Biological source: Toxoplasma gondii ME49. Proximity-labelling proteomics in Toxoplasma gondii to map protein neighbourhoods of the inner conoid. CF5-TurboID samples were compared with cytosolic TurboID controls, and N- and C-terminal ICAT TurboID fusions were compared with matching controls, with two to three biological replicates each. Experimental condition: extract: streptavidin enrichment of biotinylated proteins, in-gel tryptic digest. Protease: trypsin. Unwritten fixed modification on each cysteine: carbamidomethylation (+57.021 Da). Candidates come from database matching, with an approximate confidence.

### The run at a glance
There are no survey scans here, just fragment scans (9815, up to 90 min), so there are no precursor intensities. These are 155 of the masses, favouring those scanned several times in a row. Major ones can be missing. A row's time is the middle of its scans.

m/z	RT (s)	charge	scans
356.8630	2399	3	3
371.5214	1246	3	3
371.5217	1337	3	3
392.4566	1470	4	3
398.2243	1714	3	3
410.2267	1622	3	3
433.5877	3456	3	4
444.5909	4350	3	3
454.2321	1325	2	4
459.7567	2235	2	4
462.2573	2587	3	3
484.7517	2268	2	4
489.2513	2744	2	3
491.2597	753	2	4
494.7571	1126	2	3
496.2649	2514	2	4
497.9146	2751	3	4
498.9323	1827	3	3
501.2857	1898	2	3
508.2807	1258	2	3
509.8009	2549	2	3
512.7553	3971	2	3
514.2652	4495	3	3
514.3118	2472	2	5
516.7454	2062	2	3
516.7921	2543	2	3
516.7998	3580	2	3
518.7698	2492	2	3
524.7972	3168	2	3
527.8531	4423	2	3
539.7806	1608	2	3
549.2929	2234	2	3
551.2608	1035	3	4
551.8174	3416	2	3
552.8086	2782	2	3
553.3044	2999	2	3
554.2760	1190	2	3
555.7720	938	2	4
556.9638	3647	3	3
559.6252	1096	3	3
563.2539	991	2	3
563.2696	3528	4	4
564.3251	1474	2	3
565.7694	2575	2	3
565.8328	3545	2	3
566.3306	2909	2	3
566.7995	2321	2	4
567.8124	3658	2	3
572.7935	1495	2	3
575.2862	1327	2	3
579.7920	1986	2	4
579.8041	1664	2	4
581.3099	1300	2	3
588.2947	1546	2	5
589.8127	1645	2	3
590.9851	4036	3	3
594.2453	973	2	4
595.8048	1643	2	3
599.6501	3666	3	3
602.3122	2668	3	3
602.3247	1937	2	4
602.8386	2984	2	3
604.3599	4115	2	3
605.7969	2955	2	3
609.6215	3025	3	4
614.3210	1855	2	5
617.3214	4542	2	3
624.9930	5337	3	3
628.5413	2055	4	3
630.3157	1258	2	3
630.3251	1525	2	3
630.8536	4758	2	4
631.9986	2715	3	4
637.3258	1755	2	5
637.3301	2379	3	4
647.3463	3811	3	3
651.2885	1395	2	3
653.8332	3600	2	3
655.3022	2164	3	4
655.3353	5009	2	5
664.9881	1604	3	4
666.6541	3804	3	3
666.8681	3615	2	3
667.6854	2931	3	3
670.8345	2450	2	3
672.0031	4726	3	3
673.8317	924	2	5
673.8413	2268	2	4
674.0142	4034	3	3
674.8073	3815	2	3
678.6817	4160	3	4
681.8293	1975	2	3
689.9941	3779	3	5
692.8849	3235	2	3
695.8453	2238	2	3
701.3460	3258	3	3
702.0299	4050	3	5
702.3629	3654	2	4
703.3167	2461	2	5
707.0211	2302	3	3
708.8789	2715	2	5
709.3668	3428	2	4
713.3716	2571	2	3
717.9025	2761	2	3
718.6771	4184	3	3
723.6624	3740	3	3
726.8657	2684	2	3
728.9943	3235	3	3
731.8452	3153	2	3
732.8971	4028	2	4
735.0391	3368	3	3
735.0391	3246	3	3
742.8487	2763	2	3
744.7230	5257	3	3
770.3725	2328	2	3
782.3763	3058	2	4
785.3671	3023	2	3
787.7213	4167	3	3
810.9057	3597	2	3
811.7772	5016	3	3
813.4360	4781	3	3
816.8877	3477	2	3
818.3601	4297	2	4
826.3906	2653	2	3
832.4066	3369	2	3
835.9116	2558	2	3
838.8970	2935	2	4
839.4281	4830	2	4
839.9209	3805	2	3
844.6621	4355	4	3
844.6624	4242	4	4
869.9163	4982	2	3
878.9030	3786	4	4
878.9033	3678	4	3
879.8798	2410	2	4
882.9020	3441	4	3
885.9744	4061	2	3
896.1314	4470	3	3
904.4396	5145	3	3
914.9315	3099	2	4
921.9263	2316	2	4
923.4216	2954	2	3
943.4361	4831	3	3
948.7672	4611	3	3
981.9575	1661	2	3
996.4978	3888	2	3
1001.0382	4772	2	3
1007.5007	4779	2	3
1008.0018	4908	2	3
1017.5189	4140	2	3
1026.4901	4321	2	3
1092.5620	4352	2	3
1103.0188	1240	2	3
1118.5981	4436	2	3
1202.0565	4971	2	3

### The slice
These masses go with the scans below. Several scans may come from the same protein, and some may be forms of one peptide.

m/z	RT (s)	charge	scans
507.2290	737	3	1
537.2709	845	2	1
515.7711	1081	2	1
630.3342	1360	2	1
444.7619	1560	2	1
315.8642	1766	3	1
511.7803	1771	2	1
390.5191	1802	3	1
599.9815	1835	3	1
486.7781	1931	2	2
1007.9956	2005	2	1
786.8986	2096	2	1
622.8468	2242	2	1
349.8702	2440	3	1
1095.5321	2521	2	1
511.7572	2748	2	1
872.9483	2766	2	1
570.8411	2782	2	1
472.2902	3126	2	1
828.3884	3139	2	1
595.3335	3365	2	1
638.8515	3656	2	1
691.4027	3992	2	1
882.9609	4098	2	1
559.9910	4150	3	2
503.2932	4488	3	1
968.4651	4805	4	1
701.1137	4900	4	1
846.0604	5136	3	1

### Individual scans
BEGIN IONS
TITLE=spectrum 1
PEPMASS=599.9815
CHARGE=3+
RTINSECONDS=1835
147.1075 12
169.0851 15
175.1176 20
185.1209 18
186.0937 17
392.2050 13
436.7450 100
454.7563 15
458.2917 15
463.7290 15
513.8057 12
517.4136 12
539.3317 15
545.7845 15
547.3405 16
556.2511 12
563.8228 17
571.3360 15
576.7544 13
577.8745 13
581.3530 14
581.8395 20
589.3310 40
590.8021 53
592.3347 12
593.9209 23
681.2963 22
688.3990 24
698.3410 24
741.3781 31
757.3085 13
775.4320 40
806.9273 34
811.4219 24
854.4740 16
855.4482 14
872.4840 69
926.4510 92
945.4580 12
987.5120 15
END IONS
Marked peaks: 589.3310 is y6; 688.3990 is y7; 775.4320 is y8; 872.4840 is y9; 436.7450 is y9(2+); 987.5120 is y10; 806.9273 is y15(2+); 698.3410 is b6; 811.4219 is b7; 926.4510 is b8; 463.7290 is b8(2+); 854.4740 is y9-18
Rank 1: ANCRPVLDPSVNSVAAK (90%)
From: DNA replication licensing factor MCM2 (TGME49_214970, S8ESW0)

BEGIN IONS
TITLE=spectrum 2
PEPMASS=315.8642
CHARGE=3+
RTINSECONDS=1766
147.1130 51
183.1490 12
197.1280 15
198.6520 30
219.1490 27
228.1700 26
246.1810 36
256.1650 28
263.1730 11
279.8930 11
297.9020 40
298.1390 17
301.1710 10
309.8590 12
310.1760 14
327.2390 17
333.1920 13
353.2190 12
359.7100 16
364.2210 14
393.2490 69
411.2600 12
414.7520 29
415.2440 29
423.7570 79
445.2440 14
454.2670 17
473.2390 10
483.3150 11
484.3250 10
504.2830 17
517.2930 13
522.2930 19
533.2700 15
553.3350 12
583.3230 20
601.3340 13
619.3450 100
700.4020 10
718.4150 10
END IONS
Marked peaks: 147.1130 is y1; 246.1810 is y2; 393.2490 is y3; 197.1280 is y3(2+); 522.2930 is y4; 619.3450 is y5; 310.1760 is y5(2+); 718.4150 is y6; 359.7100 is y6(2+); 423.7570 is y7(2+); 228.1700 is b2; 327.2390 is b3; 553.3350 is b5; 700.4020 is b6; 504.2830 is y4-18; 601.3340 is y5-18; 301.1710 is y5-18(2+); 414.7520 is y7-18(2+); 415.2440 is y7-17(2+); 309.8590 is parent-18(3+); 454.2670 is internal-KVPE; 473.2390 is internal-VPEF
Rank 1: VKVPEFVK (99%)
From: DNA replication licensing factor MCM2 (TGME49_214970, S8ESW0)

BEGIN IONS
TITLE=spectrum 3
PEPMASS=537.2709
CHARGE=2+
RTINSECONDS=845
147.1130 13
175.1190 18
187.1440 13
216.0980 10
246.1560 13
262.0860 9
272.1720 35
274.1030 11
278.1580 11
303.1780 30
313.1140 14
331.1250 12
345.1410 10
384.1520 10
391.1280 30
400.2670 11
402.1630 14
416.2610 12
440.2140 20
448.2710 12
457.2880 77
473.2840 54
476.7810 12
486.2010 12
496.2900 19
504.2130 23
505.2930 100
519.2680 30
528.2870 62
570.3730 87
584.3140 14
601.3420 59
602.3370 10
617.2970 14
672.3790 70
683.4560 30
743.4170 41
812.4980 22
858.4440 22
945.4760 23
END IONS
Marked peaks: 175.1190 is y1; 246.1560 is y2; 303.1780 is y3; 416.2610 is y4; 473.2840 is y5; 601.3420 is y6; 672.3790 is y7; 743.4170 is y8; 858.4440 is y9; 945.4760 is y10; 216.0980 is b3; 331.1250 is b4; 402.1630 is b5; 584.3140 is y6-17; 313.1140 is b4-18; 384.1520 is b5-18; 274.1030 is internal-ASD; 345.1410 is internal-ASDA
Rank 1: GASDAAQGIGAR (99%)
From: DNA replication licensing factor MCM2 (TGME49_214970, S8ESW0)
Probable co-eluting peptide: GGM(+15.99)ELLGKPR (2+), giving 262.0860 is b3; 272.1720 is y2; 391.1280 is b4; 400.2670 is y3; 457.2880 is y4; 504.2130 is b5; 570.3730 is y5; 617.2970 is b6; 683.4560 is y6; 812.4980 is y7

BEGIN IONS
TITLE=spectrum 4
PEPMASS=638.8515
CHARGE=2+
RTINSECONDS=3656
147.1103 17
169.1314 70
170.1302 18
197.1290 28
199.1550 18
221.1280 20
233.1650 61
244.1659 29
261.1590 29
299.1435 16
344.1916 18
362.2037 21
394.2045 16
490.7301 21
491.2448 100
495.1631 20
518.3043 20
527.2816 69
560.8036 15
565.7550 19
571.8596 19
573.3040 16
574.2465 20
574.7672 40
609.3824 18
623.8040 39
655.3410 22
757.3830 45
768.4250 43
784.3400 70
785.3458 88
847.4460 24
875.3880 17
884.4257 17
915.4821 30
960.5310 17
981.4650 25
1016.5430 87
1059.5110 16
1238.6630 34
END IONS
Marked peaks: 147.1103 is y1; 244.1659 is y2; 527.2816 is y5; 655.3410 is y6; 768.4250 is y7; 915.4821 is y8; 1016.5430 is y9; 261.1590 is b2; 362.2037 is b3; 573.3040 is y10-18(2+); 344.1916 is b3-18; 233.1650 is a2
Rank 1: LFTFLQPDAPK (99%)
From: Uncharacterized protein (TGME49_221470, S8GJF4)

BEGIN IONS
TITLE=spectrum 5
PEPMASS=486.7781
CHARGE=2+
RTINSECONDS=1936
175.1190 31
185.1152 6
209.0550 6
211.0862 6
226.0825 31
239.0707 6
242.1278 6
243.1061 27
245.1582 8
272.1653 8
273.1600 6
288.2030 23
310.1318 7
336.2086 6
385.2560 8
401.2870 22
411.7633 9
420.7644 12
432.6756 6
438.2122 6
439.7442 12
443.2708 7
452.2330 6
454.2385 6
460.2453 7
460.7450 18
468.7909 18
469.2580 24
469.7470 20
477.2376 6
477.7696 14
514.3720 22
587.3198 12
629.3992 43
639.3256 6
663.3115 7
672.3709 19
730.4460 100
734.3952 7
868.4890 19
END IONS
Marked peaks: 175.1190 is y1; 288.2030 is y2; 401.2870 is y3; 514.3720 is y4; 629.3992 is y5; 730.4460 is y6; 243.1061 is b2; 226.0825 is b2-17; 477.7696 is parent-18(2+)
Rank 1: NQTDLILR (99%)
From: Uncharacterized protein (TGME49_255880, A0A125YUB4)

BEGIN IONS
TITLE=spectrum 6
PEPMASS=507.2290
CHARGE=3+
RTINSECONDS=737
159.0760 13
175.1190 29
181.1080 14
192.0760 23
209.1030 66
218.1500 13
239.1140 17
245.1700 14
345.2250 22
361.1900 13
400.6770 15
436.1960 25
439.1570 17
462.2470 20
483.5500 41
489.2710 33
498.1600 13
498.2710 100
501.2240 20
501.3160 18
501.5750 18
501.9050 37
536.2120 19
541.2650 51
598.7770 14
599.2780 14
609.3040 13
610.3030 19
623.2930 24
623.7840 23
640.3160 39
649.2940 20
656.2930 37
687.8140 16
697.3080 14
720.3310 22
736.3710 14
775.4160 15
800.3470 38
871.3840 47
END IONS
Marked peaks: 175.1190 is y1; 640.3160 is y6; 800.3470 is y7; 400.6770 is y7(2+); 871.3840 is y8; 436.1960 is y8(2+); 541.2650 is y10(2+); 598.7770 is y11(2+); 656.2930 is y12(2+); 483.5500 is y13(3+); 209.1030 is b2; 439.1570 is b4; 536.2120 is b5; 649.2940 is b6; 720.3310 is b7; 623.2930 is y6-17; 181.1080 is a2; 501.2240 is parent-18(3+); 599.2780 is y11(2+) iso1
Rank 1: AHDDPLACSGHSPR (99%)
From: non-specific serine/threonine protein kinase (TGRH88_047930, A0A7J6K188)

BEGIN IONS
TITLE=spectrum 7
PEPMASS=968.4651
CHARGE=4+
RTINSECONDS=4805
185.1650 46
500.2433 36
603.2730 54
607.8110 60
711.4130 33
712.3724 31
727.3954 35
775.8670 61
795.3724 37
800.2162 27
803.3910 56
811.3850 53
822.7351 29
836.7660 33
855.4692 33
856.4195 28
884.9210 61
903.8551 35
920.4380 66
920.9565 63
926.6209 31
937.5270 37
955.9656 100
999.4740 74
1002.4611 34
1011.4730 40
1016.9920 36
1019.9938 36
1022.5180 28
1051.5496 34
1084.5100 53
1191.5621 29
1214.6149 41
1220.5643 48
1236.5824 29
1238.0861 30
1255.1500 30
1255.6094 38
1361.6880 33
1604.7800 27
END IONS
Marked peaks: 603.2730 is y5; 999.4740 is y9; 500.2433 is y9(2+); 775.8670 is y14(2+); 811.3850 is y15(2+); 884.9210 is y16(2+); 920.4380 is y17(2+); 955.9656 is y18(2+); 1019.9938 is y19(2+); 1084.5100 is y20(2+); 1191.5621 is y22(2+); 711.4130 is b6; 937.5270 is b8; 1051.5496 is b9; 1214.6149 is b10; 607.8110 is b10(2+); 1361.6880 is b11; 1604.7800 is b13; 1011.4730 is y19-17(2+); 1236.5824 is b22-17(2+); 185.1650 is a2
Rank 1: LVLDRNPENYFQDVEQAAFAPAHM(+15.99)VPGIEPSEDR (90%)
From: Peroxisomal catalase (Q9XZD5)

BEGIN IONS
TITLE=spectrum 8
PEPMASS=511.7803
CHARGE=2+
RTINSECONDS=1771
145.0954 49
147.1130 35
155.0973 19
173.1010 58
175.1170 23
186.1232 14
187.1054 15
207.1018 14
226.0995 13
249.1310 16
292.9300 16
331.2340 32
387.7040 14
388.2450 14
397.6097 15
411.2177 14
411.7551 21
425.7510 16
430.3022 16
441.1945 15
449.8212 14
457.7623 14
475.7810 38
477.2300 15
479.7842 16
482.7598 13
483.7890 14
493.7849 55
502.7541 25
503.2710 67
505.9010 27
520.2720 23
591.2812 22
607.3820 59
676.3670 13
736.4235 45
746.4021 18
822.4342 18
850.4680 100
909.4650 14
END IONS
Marked peaks: 147.1130 is y1; 331.2340 is y3; 607.3820 is y5; 736.4235 is y6; 850.4680 is y7; 145.0954 is a2; 503.2710 is parent-17(2+)
Rank 1: ATNELYAIK (99%)
From: non-specific serine/threonine protein kinase (TGRH88_047930, A0A7J6K188)

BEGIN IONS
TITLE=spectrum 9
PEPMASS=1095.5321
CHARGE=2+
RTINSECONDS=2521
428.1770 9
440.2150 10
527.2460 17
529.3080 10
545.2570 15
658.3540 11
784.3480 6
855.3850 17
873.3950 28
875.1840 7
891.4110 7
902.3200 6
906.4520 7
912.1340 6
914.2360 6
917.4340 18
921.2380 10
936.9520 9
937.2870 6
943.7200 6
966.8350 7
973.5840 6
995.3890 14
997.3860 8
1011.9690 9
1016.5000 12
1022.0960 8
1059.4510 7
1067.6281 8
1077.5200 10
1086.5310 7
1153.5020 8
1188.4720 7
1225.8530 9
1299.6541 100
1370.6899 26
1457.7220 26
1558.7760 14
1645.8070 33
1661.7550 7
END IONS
Marked peaks: 529.3080 is y5; 658.3540 is y6; 917.4340 is y9; 1016.5000 is y10; 1299.6541 is y13; 1370.6899 is y14; 1457.7220 is y15; 1558.7760 is y16; 1645.8070 is y17; 545.2570 is b6; 891.4110 is b10; 1661.7550 is b18; 428.1770 is b5-18; 527.2460 is b6-18; 873.3950 is b10-18; 1086.5310 is parent-18(2+)
Rank 1: SPSSSVSTSAPSVVGSDEPLGSR (90%)
From: Uncharacterized protein (TGME49_255880, A0A125YUB4)

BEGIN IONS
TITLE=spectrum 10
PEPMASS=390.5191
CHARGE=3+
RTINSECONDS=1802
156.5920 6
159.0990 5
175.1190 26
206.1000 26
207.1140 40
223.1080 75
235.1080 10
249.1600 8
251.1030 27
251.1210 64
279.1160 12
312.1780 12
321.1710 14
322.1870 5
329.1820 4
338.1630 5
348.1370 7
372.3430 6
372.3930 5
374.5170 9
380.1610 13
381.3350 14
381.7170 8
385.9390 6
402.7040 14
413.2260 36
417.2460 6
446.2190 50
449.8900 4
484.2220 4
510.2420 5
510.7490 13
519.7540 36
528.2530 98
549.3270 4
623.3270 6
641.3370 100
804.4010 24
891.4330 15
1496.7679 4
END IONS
Marked peaks: 175.1190 is y1; 312.1780 is y2; 156.5920 is y2(2+); 413.2260 is y3; 207.1140 is y3(2+); 528.2530 is y4; 641.3370 is y5; 321.1710 is y5(2+); 804.4010 is y6; 402.7040 is y6(2+); 891.4330 is y7; 446.2190 is y7(2+); 519.7540 is y8(2+); 279.1160 is b2; 510.2420 is y4-18; 623.3270 is y5-18; 510.7490 is y8-18(2+); 348.1370 is b3-18; 251.1210 is a2; 223.1080 is internal-SY-28; 235.1080 is internal-FS; 251.1030 is internal-SY
Rank 1: MFSYIDTHR (99%)
From: Peroxisomal catalase (Q9XZD5)

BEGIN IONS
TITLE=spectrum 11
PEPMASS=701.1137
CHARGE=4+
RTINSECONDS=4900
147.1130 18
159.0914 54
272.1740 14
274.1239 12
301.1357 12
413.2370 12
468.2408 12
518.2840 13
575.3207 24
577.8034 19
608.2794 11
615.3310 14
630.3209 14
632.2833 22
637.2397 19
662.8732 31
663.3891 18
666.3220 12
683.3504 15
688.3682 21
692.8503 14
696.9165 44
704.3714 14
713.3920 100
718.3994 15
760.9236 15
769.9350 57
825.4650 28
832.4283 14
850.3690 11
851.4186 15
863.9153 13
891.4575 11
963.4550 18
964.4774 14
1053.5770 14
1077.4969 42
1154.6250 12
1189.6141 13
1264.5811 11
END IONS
Marked peaks: 147.1130 is y1; 575.3207 is y5; 825.4650 is y7; 413.2370 is y7(2+); 1053.5770 is y9; 1154.6250 is y10; 662.8732 is y12(2+); 713.3920 is y13(2+); 769.9350 is y14(2+); 850.3690 is b7; 963.4550 is b8; 1077.4969 is b9; 518.2840 is y9-18(2+); 760.9236 is y14-18(2+); 159.0914 is imm(W)
Rank 1: SGEYREQLNWLTGLTEVHLPMTVK (90%)
From: Hepatocellular carcinoma-associated antigen 59 (TGME49_263860, S8GDB5)

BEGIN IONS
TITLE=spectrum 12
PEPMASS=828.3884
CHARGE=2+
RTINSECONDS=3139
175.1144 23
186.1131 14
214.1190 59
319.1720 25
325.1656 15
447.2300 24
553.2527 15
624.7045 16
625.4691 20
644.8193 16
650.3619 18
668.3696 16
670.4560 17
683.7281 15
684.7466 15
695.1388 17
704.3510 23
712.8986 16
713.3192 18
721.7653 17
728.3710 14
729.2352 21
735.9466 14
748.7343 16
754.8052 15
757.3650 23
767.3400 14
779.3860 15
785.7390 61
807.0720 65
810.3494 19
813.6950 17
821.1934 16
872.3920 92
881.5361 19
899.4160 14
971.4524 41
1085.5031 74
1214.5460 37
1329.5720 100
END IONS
Marked peaks: 319.1720 is y3; 447.2300 is y4; 757.3650 is y6; 872.3920 is y7; 971.4524 is y8; 1085.5031 is y9; 1214.5460 is y10; 1329.5720 is y11; 214.1190 is b3; 899.4160 is b9; 713.3192 is y12-17(2+)
Rank 1: GGVLDENVDYFQGSR (99%)
From: DNA replication licensing factor MCM2 (TGME49_214970, S8ESW0)

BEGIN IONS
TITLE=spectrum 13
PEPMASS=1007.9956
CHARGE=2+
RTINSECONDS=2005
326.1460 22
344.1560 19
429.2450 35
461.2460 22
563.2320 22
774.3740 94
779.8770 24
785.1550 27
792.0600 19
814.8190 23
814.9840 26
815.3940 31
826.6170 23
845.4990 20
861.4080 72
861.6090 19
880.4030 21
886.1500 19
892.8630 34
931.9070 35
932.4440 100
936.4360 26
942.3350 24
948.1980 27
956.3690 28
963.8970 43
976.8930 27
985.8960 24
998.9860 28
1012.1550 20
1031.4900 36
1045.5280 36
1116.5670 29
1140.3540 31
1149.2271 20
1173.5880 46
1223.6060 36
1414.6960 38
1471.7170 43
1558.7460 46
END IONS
Marked peaks: 461.2460 is y5; 774.3740 is y8; 861.4080 is y9; 932.4440 is y10; 1045.5280 is y11; 1116.5670 is y12; 1173.5880 is y13; 1414.6960 is y16; 1471.7170 is y17; 1558.7460 is y18; 779.8770 is y18(2+); 815.3940 is y19(2+); 1223.6060 is b16-18; 998.9860 is parent-18(2+)
Rank 1: GALSGASGPGSGALASPSEGASAR (90%)
From: non-specific serine/threonine protein kinase (TGRH88_047930, A0A7J6K188)

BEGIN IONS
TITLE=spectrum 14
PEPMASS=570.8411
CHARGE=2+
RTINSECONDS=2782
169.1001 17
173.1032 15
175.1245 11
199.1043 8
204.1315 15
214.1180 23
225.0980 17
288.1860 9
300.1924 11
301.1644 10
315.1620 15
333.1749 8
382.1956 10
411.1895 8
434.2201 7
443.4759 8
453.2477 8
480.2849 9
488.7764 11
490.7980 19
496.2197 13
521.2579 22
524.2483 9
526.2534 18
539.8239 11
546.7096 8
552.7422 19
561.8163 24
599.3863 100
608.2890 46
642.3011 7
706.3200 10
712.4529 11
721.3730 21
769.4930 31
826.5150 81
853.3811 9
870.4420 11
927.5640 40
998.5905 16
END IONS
Marked peaks: 599.3863 is y5; 769.4930 is y7; 826.5150 is y8; 927.5640 is y9; 998.5905 is y10; 214.1180 is b3; 315.1620 is b4; 490.7980 is y10-18(2+)
Rank 1: AAATGGLPLTLR (90%)
From: DNA replication licensing factor MCM2 (TGME49_214970, S8ESW0)

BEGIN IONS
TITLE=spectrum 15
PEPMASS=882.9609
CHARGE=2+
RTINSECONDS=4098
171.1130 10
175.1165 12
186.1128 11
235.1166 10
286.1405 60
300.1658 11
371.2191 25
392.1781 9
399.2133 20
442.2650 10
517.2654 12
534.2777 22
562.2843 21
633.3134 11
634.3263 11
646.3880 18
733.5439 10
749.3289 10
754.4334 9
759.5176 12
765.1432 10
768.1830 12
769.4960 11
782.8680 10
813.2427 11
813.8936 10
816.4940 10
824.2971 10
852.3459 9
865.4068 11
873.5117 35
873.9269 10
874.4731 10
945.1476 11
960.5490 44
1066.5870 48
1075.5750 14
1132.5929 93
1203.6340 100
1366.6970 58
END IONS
Marked peaks: 175.1165 is y1; 646.3880 is y6; 816.4940 is y8; 873.5117 is y9; 960.5490 is y10; 1075.5750 is y11; 1132.5929 is y12; 1203.6340 is y13; 1366.6970 is y14; 171.1130 is b2; 286.1405 is b3; 562.2843 is b5
Rank 1: VADLYAGDSGGLSSLLAR (99%)
From: Uncharacterized protein (TGME49_255880, A0A125YUB4)

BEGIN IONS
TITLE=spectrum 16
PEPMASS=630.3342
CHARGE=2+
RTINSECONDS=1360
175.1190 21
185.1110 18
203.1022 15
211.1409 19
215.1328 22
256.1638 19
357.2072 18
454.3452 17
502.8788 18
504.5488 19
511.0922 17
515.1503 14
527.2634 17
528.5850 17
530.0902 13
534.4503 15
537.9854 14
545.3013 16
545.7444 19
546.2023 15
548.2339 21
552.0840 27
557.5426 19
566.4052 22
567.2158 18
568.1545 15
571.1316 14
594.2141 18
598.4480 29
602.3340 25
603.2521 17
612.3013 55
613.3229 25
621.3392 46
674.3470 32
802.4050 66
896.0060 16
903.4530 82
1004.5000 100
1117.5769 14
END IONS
Marked peaks: 175.1190 is y1; 545.3013 is y4; 674.3470 is y5; 802.4050 is y6; 903.4530 is y7; 1004.5000 is y8; 1117.5769 is y9; 256.1638 is b3; 203.1022 is internal-TT
Rank 1: AALTTQEQIER (99%)
From: Paf1/RNA polymerase II complex component LEO1 (LEO1, S8ETE7)

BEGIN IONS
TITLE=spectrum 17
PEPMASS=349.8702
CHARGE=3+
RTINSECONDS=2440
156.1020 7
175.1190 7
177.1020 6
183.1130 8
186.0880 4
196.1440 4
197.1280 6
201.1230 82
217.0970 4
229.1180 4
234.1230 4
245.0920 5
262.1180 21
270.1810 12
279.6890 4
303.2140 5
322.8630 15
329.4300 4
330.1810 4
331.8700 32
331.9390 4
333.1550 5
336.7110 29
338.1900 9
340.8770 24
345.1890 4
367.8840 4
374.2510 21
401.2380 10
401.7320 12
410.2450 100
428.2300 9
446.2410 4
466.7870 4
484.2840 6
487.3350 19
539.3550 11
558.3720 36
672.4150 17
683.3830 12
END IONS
Marked peaks: 175.1190 is y1; 303.2140 is y2; 374.2510 is y3; 487.3350 is y4; 558.3720 is y5; 279.6890 is y5(2+); 672.4150 is y6; 336.7110 is y6(2+); 410.2450 is y7(2+); 466.7870 is y8(2+); 229.1180 is b2; 401.7320 is y7-17(2+); 201.1230 is a2; 186.0880 is internal-NA; 234.1230 is internal-FN-28; 262.1180 is internal-FN; 333.1550 is internal-FNA; 446.2410 is internal-LFNA
Rank 1: DLFNAIAKR (99%)
From: Peroxisomal catalase (Q9XZD5)

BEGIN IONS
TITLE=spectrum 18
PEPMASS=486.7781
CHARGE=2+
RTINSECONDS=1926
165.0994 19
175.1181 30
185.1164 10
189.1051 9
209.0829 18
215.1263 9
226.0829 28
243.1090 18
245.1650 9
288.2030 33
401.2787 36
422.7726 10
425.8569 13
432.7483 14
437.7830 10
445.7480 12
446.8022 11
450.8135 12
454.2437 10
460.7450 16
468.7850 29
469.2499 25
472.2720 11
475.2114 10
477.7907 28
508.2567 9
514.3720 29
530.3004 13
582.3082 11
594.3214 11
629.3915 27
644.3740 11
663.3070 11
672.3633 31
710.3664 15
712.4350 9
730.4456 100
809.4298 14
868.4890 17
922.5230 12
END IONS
The same precursor as scan 5 and at about the same time. The peaks in common include scan 5's b2, y1, y2, y4, y5 and y6.
Marked peaks: 175.1181 is y1; 288.2030 is y2; 514.3720 is y4; 629.3915 is y5; 730.4456 is y6; 243.1090 is b2; 712.4350 is y6-18; 226.0829 is b2-17
Rank 1: NQTDLILR (99%)
From: Uncharacterized protein (TGME49_255880, A0A125YUB4)

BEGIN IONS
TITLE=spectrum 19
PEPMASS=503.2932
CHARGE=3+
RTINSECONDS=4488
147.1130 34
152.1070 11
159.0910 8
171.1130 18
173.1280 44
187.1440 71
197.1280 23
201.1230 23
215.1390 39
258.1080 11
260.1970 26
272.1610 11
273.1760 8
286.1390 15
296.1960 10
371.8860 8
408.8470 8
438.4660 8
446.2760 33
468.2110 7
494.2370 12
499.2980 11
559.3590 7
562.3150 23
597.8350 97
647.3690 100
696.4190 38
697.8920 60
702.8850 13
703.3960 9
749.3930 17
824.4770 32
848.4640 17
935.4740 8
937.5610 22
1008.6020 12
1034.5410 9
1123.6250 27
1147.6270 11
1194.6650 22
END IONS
Marked peaks: 147.1130 is y1; 260.1970 is y2; 446.2760 is y3; 559.3590 is y4; 696.4190 is y5; 824.4770 is y6; 937.5610 is y7; 1008.6020 is y8; 1123.6250 is y9; 562.3150 is y9(2+); 1194.6650 is y10; 597.8350 is y10(2+); 647.3690 is y11(2+); 697.8920 is y12(2+); 215.1390 is b2; 197.1280 is b2-18; 296.1960 is b3-18; 187.1440 is a2; 171.1130 is internal-VA; 173.1280 is internal-TV-28; 201.1230 is internal-TV; 258.1080 is internal-ADA; 272.1610 is internal-TVA; 286.1390 is internal-VAD; 159.0910 is imm(W)
Rank 1: ITVADALQHIWIK (99%)
From: non-specific serine/threonine protein kinase (TGRH88_047930, A0A7J6K188)

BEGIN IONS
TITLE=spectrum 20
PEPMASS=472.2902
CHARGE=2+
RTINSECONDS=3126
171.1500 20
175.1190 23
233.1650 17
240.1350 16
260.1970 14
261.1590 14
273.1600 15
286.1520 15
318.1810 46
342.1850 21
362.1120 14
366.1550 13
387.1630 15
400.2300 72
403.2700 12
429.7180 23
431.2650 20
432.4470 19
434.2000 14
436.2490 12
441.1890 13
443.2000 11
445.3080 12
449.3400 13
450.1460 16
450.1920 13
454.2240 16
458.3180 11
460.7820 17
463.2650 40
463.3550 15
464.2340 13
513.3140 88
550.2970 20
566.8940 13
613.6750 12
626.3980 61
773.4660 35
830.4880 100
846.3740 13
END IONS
Marked peaks: 175.1190 is y1; 400.2300 is y3; 513.3140 is y4; 626.3980 is y5; 773.4660 is y6; 830.4880 is y7; 318.1810 is b3; 431.2650 is b4; 286.1520 is y2-17; 403.2700 is a4; 233.1650 is internal-FL-28; 261.1590 is internal-FL
Rank 1: LGFLLPQR (99%)
From: Regulator of chromosome condensation RCC1 (TGME49_213900, A0A125YSM6)

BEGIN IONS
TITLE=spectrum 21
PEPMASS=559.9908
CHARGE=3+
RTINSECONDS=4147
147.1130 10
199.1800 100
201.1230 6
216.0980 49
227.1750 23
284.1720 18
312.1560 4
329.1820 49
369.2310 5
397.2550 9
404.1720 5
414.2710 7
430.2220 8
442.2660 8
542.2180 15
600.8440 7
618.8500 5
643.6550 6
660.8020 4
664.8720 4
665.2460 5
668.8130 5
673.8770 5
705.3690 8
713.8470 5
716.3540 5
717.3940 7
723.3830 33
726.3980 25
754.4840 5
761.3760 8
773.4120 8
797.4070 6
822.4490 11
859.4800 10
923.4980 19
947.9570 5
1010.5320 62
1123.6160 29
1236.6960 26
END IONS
Marked peaks: 147.1130 is y1; 284.1720 is y2; 397.2550 is y3; 723.3830 is y5; 822.4490 is y6; 923.4980 is y7; 1010.5320 is y8; 1123.6160 is y9; 1236.6960 is y10; 618.8500 is y10(2+); 726.3980 is y12(2+); 227.1750 is b2; 442.2660 is b4; 673.8770 is y11-18(2+); 717.3940 is y12-18(2+); 199.1800 is a2; 414.2710 is a4; 201.1230 is internal-IS; 216.0980 is internal-SQ; 329.1820 is internal-ISQ
Rank 1: IISQLLSTVYYLHK (99%)
From: non-specific serine/threonine protein kinase (TGRH88_047930, A0A7J6K188)

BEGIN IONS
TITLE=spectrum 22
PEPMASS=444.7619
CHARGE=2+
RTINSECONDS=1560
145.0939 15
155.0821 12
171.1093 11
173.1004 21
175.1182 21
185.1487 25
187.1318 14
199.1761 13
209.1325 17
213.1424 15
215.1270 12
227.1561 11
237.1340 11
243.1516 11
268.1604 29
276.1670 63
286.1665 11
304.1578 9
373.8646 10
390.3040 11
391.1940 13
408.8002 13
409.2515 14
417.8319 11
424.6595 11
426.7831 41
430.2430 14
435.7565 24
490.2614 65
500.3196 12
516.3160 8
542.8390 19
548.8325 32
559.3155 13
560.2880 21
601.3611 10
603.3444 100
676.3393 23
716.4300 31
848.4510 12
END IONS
Marked peaks: 175.1182 is y1; 276.1670 is y2; 391.1940 is y3; 490.2614 is y4; 603.3444 is y5; 716.4300 is y6; 155.0821 is b2-18; 435.7565 is parent-18(2+)
Rank 1: ATILVDTR (99%)
From: DNA replication licensing factor MCM2 (TGME49_214970, S8ESW0)

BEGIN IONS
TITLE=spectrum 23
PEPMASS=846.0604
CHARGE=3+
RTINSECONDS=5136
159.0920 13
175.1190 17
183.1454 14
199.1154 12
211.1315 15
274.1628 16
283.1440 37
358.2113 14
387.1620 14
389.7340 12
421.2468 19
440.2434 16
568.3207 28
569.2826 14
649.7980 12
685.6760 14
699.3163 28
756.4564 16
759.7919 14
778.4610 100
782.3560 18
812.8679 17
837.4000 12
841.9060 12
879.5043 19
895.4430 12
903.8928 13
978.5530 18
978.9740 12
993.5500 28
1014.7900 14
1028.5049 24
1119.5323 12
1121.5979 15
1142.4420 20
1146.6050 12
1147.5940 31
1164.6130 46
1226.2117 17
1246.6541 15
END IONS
Marked peaks: 175.1190 is y1; 211.1315 is y3(2+); 568.3207 is y4; 778.4610 is y6; 389.7340 is y6(2+); 879.5043 is y7; 993.5500 is y8; 1164.6130 is y10; 1142.4420 is b9; 1146.6050 is y10-18; 1147.5940 is y10-17; 1246.6541 is y11-17; 283.1440 is a2; 358.2113 is internal-PIF; 387.1620 is internal-GNNT; 159.0920 is imm(W)
Rank 1: FYTEEGNWDMVGNNTPIFFVR (90%)
From: Peroxisomal catalase (Q9XZD5)

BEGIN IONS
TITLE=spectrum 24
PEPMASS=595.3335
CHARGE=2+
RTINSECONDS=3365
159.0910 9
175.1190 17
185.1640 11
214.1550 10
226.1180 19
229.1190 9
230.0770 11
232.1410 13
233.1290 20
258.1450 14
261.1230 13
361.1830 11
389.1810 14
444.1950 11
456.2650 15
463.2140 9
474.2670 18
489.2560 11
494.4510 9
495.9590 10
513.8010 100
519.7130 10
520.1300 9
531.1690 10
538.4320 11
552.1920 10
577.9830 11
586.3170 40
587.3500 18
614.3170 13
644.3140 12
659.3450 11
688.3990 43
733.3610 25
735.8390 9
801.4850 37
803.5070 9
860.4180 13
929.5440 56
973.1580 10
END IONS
Marked peaks: 175.1190 is y1; 232.1410 is y2; 361.1830 is y3; 474.2670 is y4; 587.3500 is y5; 688.3990 is y6; 801.4850 is y7; 929.5440 is y8; 513.8010 is y9(2+); 261.1230 is b2; 389.1810 is b3; 233.1290 is a2; 226.1180 is internal-PQ
Rank 1: YPQLTLLEGR (99%)
From: non-specific serine/threonine protein kinase (TGRH88_047930, A0A7J6K188)

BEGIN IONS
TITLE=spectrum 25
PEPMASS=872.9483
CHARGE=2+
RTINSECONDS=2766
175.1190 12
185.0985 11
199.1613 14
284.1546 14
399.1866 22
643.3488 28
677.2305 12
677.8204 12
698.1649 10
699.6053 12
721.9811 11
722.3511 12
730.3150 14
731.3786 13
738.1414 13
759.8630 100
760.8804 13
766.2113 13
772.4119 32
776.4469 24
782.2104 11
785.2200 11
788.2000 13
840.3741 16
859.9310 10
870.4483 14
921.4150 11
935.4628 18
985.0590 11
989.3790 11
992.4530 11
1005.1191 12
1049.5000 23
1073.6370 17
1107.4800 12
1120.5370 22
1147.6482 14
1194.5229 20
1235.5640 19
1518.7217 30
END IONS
Marked peaks: 175.1190 is y1; 643.3488 is y6; 935.4628 is y8; 1049.5000 is y9; 1120.5370 is y10; 1235.5640 is y11; 1518.7217 is y14; 759.8630 is y14(2+); 399.1866 is internal-PSVD
Rank 1: LIPSVDANYESPNVAR (90%)
From: Elongation factor Tu GTP binding domain-containing protein (TGME49_216960, A0A125YUJ5)

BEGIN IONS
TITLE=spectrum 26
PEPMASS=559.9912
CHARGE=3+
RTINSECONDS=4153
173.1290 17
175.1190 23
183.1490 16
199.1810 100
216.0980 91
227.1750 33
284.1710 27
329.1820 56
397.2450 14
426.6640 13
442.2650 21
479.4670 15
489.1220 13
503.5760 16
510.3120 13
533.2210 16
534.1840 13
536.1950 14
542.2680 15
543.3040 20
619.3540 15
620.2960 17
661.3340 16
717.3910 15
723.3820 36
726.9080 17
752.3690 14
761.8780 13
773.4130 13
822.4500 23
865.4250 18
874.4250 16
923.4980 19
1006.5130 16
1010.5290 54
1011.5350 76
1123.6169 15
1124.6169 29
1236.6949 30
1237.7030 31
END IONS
Same precursor as scan 21 and at about the same time. Recurring here: that scan's b4, y2, y5, y6, y7, y8, y9 and y10.
Marked peaks: 284.1710 is y2; 723.3820 is y5; 822.4500 is y6; 923.4980 is y7; 1010.5290 is y8; 1123.6169 is y9; 1236.6949 is y10; 227.1750 is b2; 442.2650 is b4; 717.3910 is y12-18(2+); 199.1810 is a2; 329.1820 is internal-ISQ; 1237.7030 is y10 iso1
Rank 1: IISQLLSTVYYLHK (99%)
From: non-specific serine/threonine protein kinase (TGRH88_047930, A0A7J6K188)

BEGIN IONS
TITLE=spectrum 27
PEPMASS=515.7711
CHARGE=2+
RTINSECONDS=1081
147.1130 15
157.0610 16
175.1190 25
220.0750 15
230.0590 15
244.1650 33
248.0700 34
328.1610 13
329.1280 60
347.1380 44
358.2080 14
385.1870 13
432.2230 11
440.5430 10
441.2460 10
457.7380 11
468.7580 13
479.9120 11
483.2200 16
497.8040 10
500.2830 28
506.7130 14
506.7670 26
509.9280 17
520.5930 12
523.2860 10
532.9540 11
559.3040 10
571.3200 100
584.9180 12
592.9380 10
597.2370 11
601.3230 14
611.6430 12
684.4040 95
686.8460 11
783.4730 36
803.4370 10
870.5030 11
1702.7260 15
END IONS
Marked peaks: 147.1130 is y1; 244.1650 is y2; 358.2080 is y3; 500.2830 is y5; 571.3200 is y6; 684.4040 is y7; 783.4730 is y8; 870.5030 is y9; 248.0700 is b2; 347.1380 is b3; 230.0590 is b2-18; 329.1280 is b3-18; 220.0750 is a2; 506.7670 is parent-18(2+); 328.1610 is internal-AAAN
Rank 1: CSVIAAANPK (99%)
From: DNA replication licensing factor MCM2 (TGME49_214970, S8ESW0)

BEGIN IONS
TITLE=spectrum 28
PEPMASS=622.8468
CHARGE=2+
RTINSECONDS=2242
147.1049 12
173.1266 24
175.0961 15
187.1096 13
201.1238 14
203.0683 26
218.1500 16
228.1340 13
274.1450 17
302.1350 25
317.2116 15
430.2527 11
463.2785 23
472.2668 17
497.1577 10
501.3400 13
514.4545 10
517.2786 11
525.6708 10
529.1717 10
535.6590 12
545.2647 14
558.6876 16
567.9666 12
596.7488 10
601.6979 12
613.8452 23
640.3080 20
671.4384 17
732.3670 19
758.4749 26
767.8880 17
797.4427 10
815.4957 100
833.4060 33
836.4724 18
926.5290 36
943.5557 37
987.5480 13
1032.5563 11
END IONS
Marked peaks: 218.1500 is y2; 501.3400 is y5; 671.4384 is y7; 758.4749 is y8; 815.4957 is y9; 943.5557 is y10; 203.0683 is b2; 302.1350 is b3; 201.1238 is y2-17; 926.5290 is y10-17; 463.2785 is y10-18(2+); 613.8452 is parent-18(2+); 228.1340 is internal-VQ
Rank 1: SDVQGSGLALVAK (99%)
From: Uncharacterized protein (TGME49_221470, S8GJF4)

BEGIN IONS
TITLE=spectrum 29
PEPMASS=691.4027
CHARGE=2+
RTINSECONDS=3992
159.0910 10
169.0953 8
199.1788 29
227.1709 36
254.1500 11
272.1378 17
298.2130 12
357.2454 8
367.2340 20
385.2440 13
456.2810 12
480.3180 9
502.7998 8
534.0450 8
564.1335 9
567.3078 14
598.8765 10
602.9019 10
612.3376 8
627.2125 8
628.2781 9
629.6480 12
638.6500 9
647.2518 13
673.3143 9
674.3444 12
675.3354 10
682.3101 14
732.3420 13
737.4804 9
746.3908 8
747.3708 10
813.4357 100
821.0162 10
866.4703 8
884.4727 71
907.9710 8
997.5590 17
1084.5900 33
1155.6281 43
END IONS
Marked peaks: 813.4357 is y7; 884.4727 is y8; 997.5590 is y9; 1084.5900 is y10; 1155.6281 is y11; 298.2130 is b3; 385.2440 is b4; 272.1378 is y2-17; 367.2340 is b4-18; 480.3180 is b5-18; 199.1788 is a2; 169.0953 is internal-AP; 159.0910 is imm(W)
Rank 1: ILASIAPALWGNR (90%)
From: DNA replication licensing factor MCM2 (TGME49_214970, S8ESW0)

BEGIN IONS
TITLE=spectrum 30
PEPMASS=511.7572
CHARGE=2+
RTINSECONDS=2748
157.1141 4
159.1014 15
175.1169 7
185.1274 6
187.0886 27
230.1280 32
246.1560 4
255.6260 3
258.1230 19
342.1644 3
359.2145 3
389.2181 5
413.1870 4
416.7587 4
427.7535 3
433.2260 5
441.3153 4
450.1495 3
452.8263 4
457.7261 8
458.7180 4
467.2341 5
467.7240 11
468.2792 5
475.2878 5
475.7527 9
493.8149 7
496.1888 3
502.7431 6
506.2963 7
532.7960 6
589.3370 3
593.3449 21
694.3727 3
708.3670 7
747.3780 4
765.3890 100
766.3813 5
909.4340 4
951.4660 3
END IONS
Marked peaks: 175.1169 is y1; 246.1560 is y2; 593.3449 is y5; 708.3670 is y6; 765.3890 is y7; 951.4660 is y8; 258.1230 is b2; 747.3780 is y7-18; 467.2341 is y8-18(2+); 467.7240 is y8-17(2+); 230.1280 is a2; 185.1274 is internal-IA
Rank 1: AWGDSFIAR (99%)
From: Carrier superfamily protein (TGME49_248320, A0A125YYN4)

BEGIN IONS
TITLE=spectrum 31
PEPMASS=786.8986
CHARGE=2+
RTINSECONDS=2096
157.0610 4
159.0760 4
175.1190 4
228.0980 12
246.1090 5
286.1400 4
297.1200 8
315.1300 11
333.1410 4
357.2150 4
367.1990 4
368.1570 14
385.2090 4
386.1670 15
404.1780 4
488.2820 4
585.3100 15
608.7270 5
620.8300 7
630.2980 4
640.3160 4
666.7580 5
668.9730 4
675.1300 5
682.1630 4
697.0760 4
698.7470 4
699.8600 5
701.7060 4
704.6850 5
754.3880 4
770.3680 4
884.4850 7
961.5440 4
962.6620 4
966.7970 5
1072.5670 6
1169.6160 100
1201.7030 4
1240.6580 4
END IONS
Marked peaks: 175.1190 is y1; 488.2820 is y4; 884.4850 is y8; 1072.5670 is y10; 1169.6160 is y11; 585.3100 is y11(2+); 1240.6580 is y12; 620.8300 is y12(2+); 699.8600 is y14(2+); 246.1090 is b3; 333.1410 is b4; 404.1780 is b5; 157.0610 is b2-18; 228.0980 is b3-18; 315.1300 is b4-18; 386.1670 is b5-18; 770.3680 is b9-18; 159.0760 is internal-SA; 286.1400 is internal-PST; 385.2090 is internal-PSTV
Rank 1: SSASAPSTVPAEALER (99%)
From: Regulator of chromosome condensation RCC1 (TGME49_213900, A0A125YSM6)

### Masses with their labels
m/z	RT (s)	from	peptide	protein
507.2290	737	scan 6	AHDDPLACSGHSPR	non-specific serine/threonine protein kinase (A0A7J6K188)
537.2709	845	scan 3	GASDAAQGIGAR	DNA replication licensing factor MCM2 (S8ESW0)
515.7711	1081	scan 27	CSVIAAANPK	DNA replication licensing factor MCM2 (S8ESW0)
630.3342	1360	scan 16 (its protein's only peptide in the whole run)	AALTTQEQIER	LEO1 (rests on one peptide)
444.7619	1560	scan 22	ATILVDTR	DNA replication licensing factor MCM2 (S8ESW0)
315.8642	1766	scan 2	VKVPEFVK	DNA replication licensing factor MCM2 (S8ESW0)
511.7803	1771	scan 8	ATNELYAIK	non-specific serine/threonine protein kinase (A0A7J6K188)
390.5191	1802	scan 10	MFSYIDTHR	Peroxisomal catalase (Q9XZD5)
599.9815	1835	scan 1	ANCRPVLDPSVNSVAAK	DNA replication licensing factor MCM2 (S8ESW0)
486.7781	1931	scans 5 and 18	NQTDLILR	Uncharacterized protein (A0A125YUB4)
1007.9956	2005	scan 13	GALSGASGPGSGALASPSEGASAR	non-specific serine/threonine protein kinase (A0A7J6K188)
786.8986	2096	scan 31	SSASAPSTVPAEALER	Regulator of chromosome condensation RCC1 (A0A125YSM6)
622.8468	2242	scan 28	SDVQGSGLALVAK	Uncharacterized protein (S8GJF4)
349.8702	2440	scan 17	DLFNAIAKR	Peroxisomal catalase (Q9XZD5)
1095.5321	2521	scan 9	SPSSSVSTSAPSVVGSDEPLGSR	Uncharacterized protein (A0A125YUB4)
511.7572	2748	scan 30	AWGDSFIAR	Carrier superfamily protein (A0A125YYN4)
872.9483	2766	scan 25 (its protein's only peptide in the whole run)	LIPSVDANYESPNVAR	Elongation factor Tu GTP binding domain-containing protein (A0A125YUJ5) (rests on one peptide)
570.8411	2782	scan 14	AAATGGLPLTLR	DNA replication licensing factor MCM2 (S8ESW0)
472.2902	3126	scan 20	LGFLLPQR	Regulator of chromosome condensation RCC1 (A0A125YSM6)
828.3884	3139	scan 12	GGVLDENVDYFQGSR	DNA replication licensing factor MCM2 (S8ESW0)
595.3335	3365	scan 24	YPQLTLLEGR	non-specific serine/threonine protein kinase (A0A7J6K188)
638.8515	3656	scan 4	LFTFLQPDAPK	Uncharacterized protein (S8GJF4)
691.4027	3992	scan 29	ILASIAPALWGNR	DNA replication licensing factor MCM2 (S8ESW0)
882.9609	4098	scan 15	VADLYAGDSGGLSSLLAR	Uncharacterized protein (A0A125YUB4)
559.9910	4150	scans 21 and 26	IISQLLSTVYYLHK	non-specific serine/threonine protein kinase (A0A7J6K188)
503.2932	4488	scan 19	ITVADALQHIWIK	non-specific serine/threonine protein kinase (A0A7J6K188)
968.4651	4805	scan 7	LVLDRNPENYFQDVEQAAFAPAHM(+15.99)VPGIEPSEDR	Peroxisomal catalase (Q9XZD5)
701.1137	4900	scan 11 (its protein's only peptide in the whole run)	SGEYREQLNWLTGLTEVHLPMTVK	Hepatocellular carcinoma-associated antigen 59 (S8GDB5) (rests on one peptide)
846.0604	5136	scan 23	FYTEEGNWDMVGNNTPIFFVR	Peroxisomal catalase (Q9XZD5)

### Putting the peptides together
- Scans 1, 2, 3, 12, 14, 22, 27 and 29: 8 peptides of DNA replication licensing factor MCM2 (TGME49_214970, S8ESW0). These scans cover residues 49-63, 289-296, 539-551, 598-609, 737-746, 843-859, 871-882 and 990-997 of its 1049 residues.
- Scans 4 and 28: 2 peptides of Uncharacterized protein (TGME49_221470, S8GJF4). These scans cover residues 38-50 and 376-386 of its 552 residues.
- Scans 5, 9, 15 and 18: 3 peptides of Uncharacterized protein (TGME49_255880, A0A125YUB4). These scans cover residues 404-426, 542-549 and 564-581 of its 787 residues.
- Scans 6, 8, 13, 19, 21, 24 and 26: 6 peptides of non-specific serine/threonine protein kinase (TGRH88_047930, A0A7J6K188). These scans cover residues 1247-1270, 1291-1304, 1326-1335, 1554-1562, 1635-1648 and 1779-1791 of its 2133 residues.
- Scans 7, 10, 17 and 23: 4 peptides of Peroxisomal catalase (Q9XZD5). These scans cover residues 125-145, 253-261, 305-338 and 344-352 of its 502 residues.
- Scans 20 and 31: 2 peptides of Regulator of chromosome condensation RCC1 (TGME49_213900, A0A125YSM6). These scans cover residues 213-228 and 568-575 of its 1155 residues.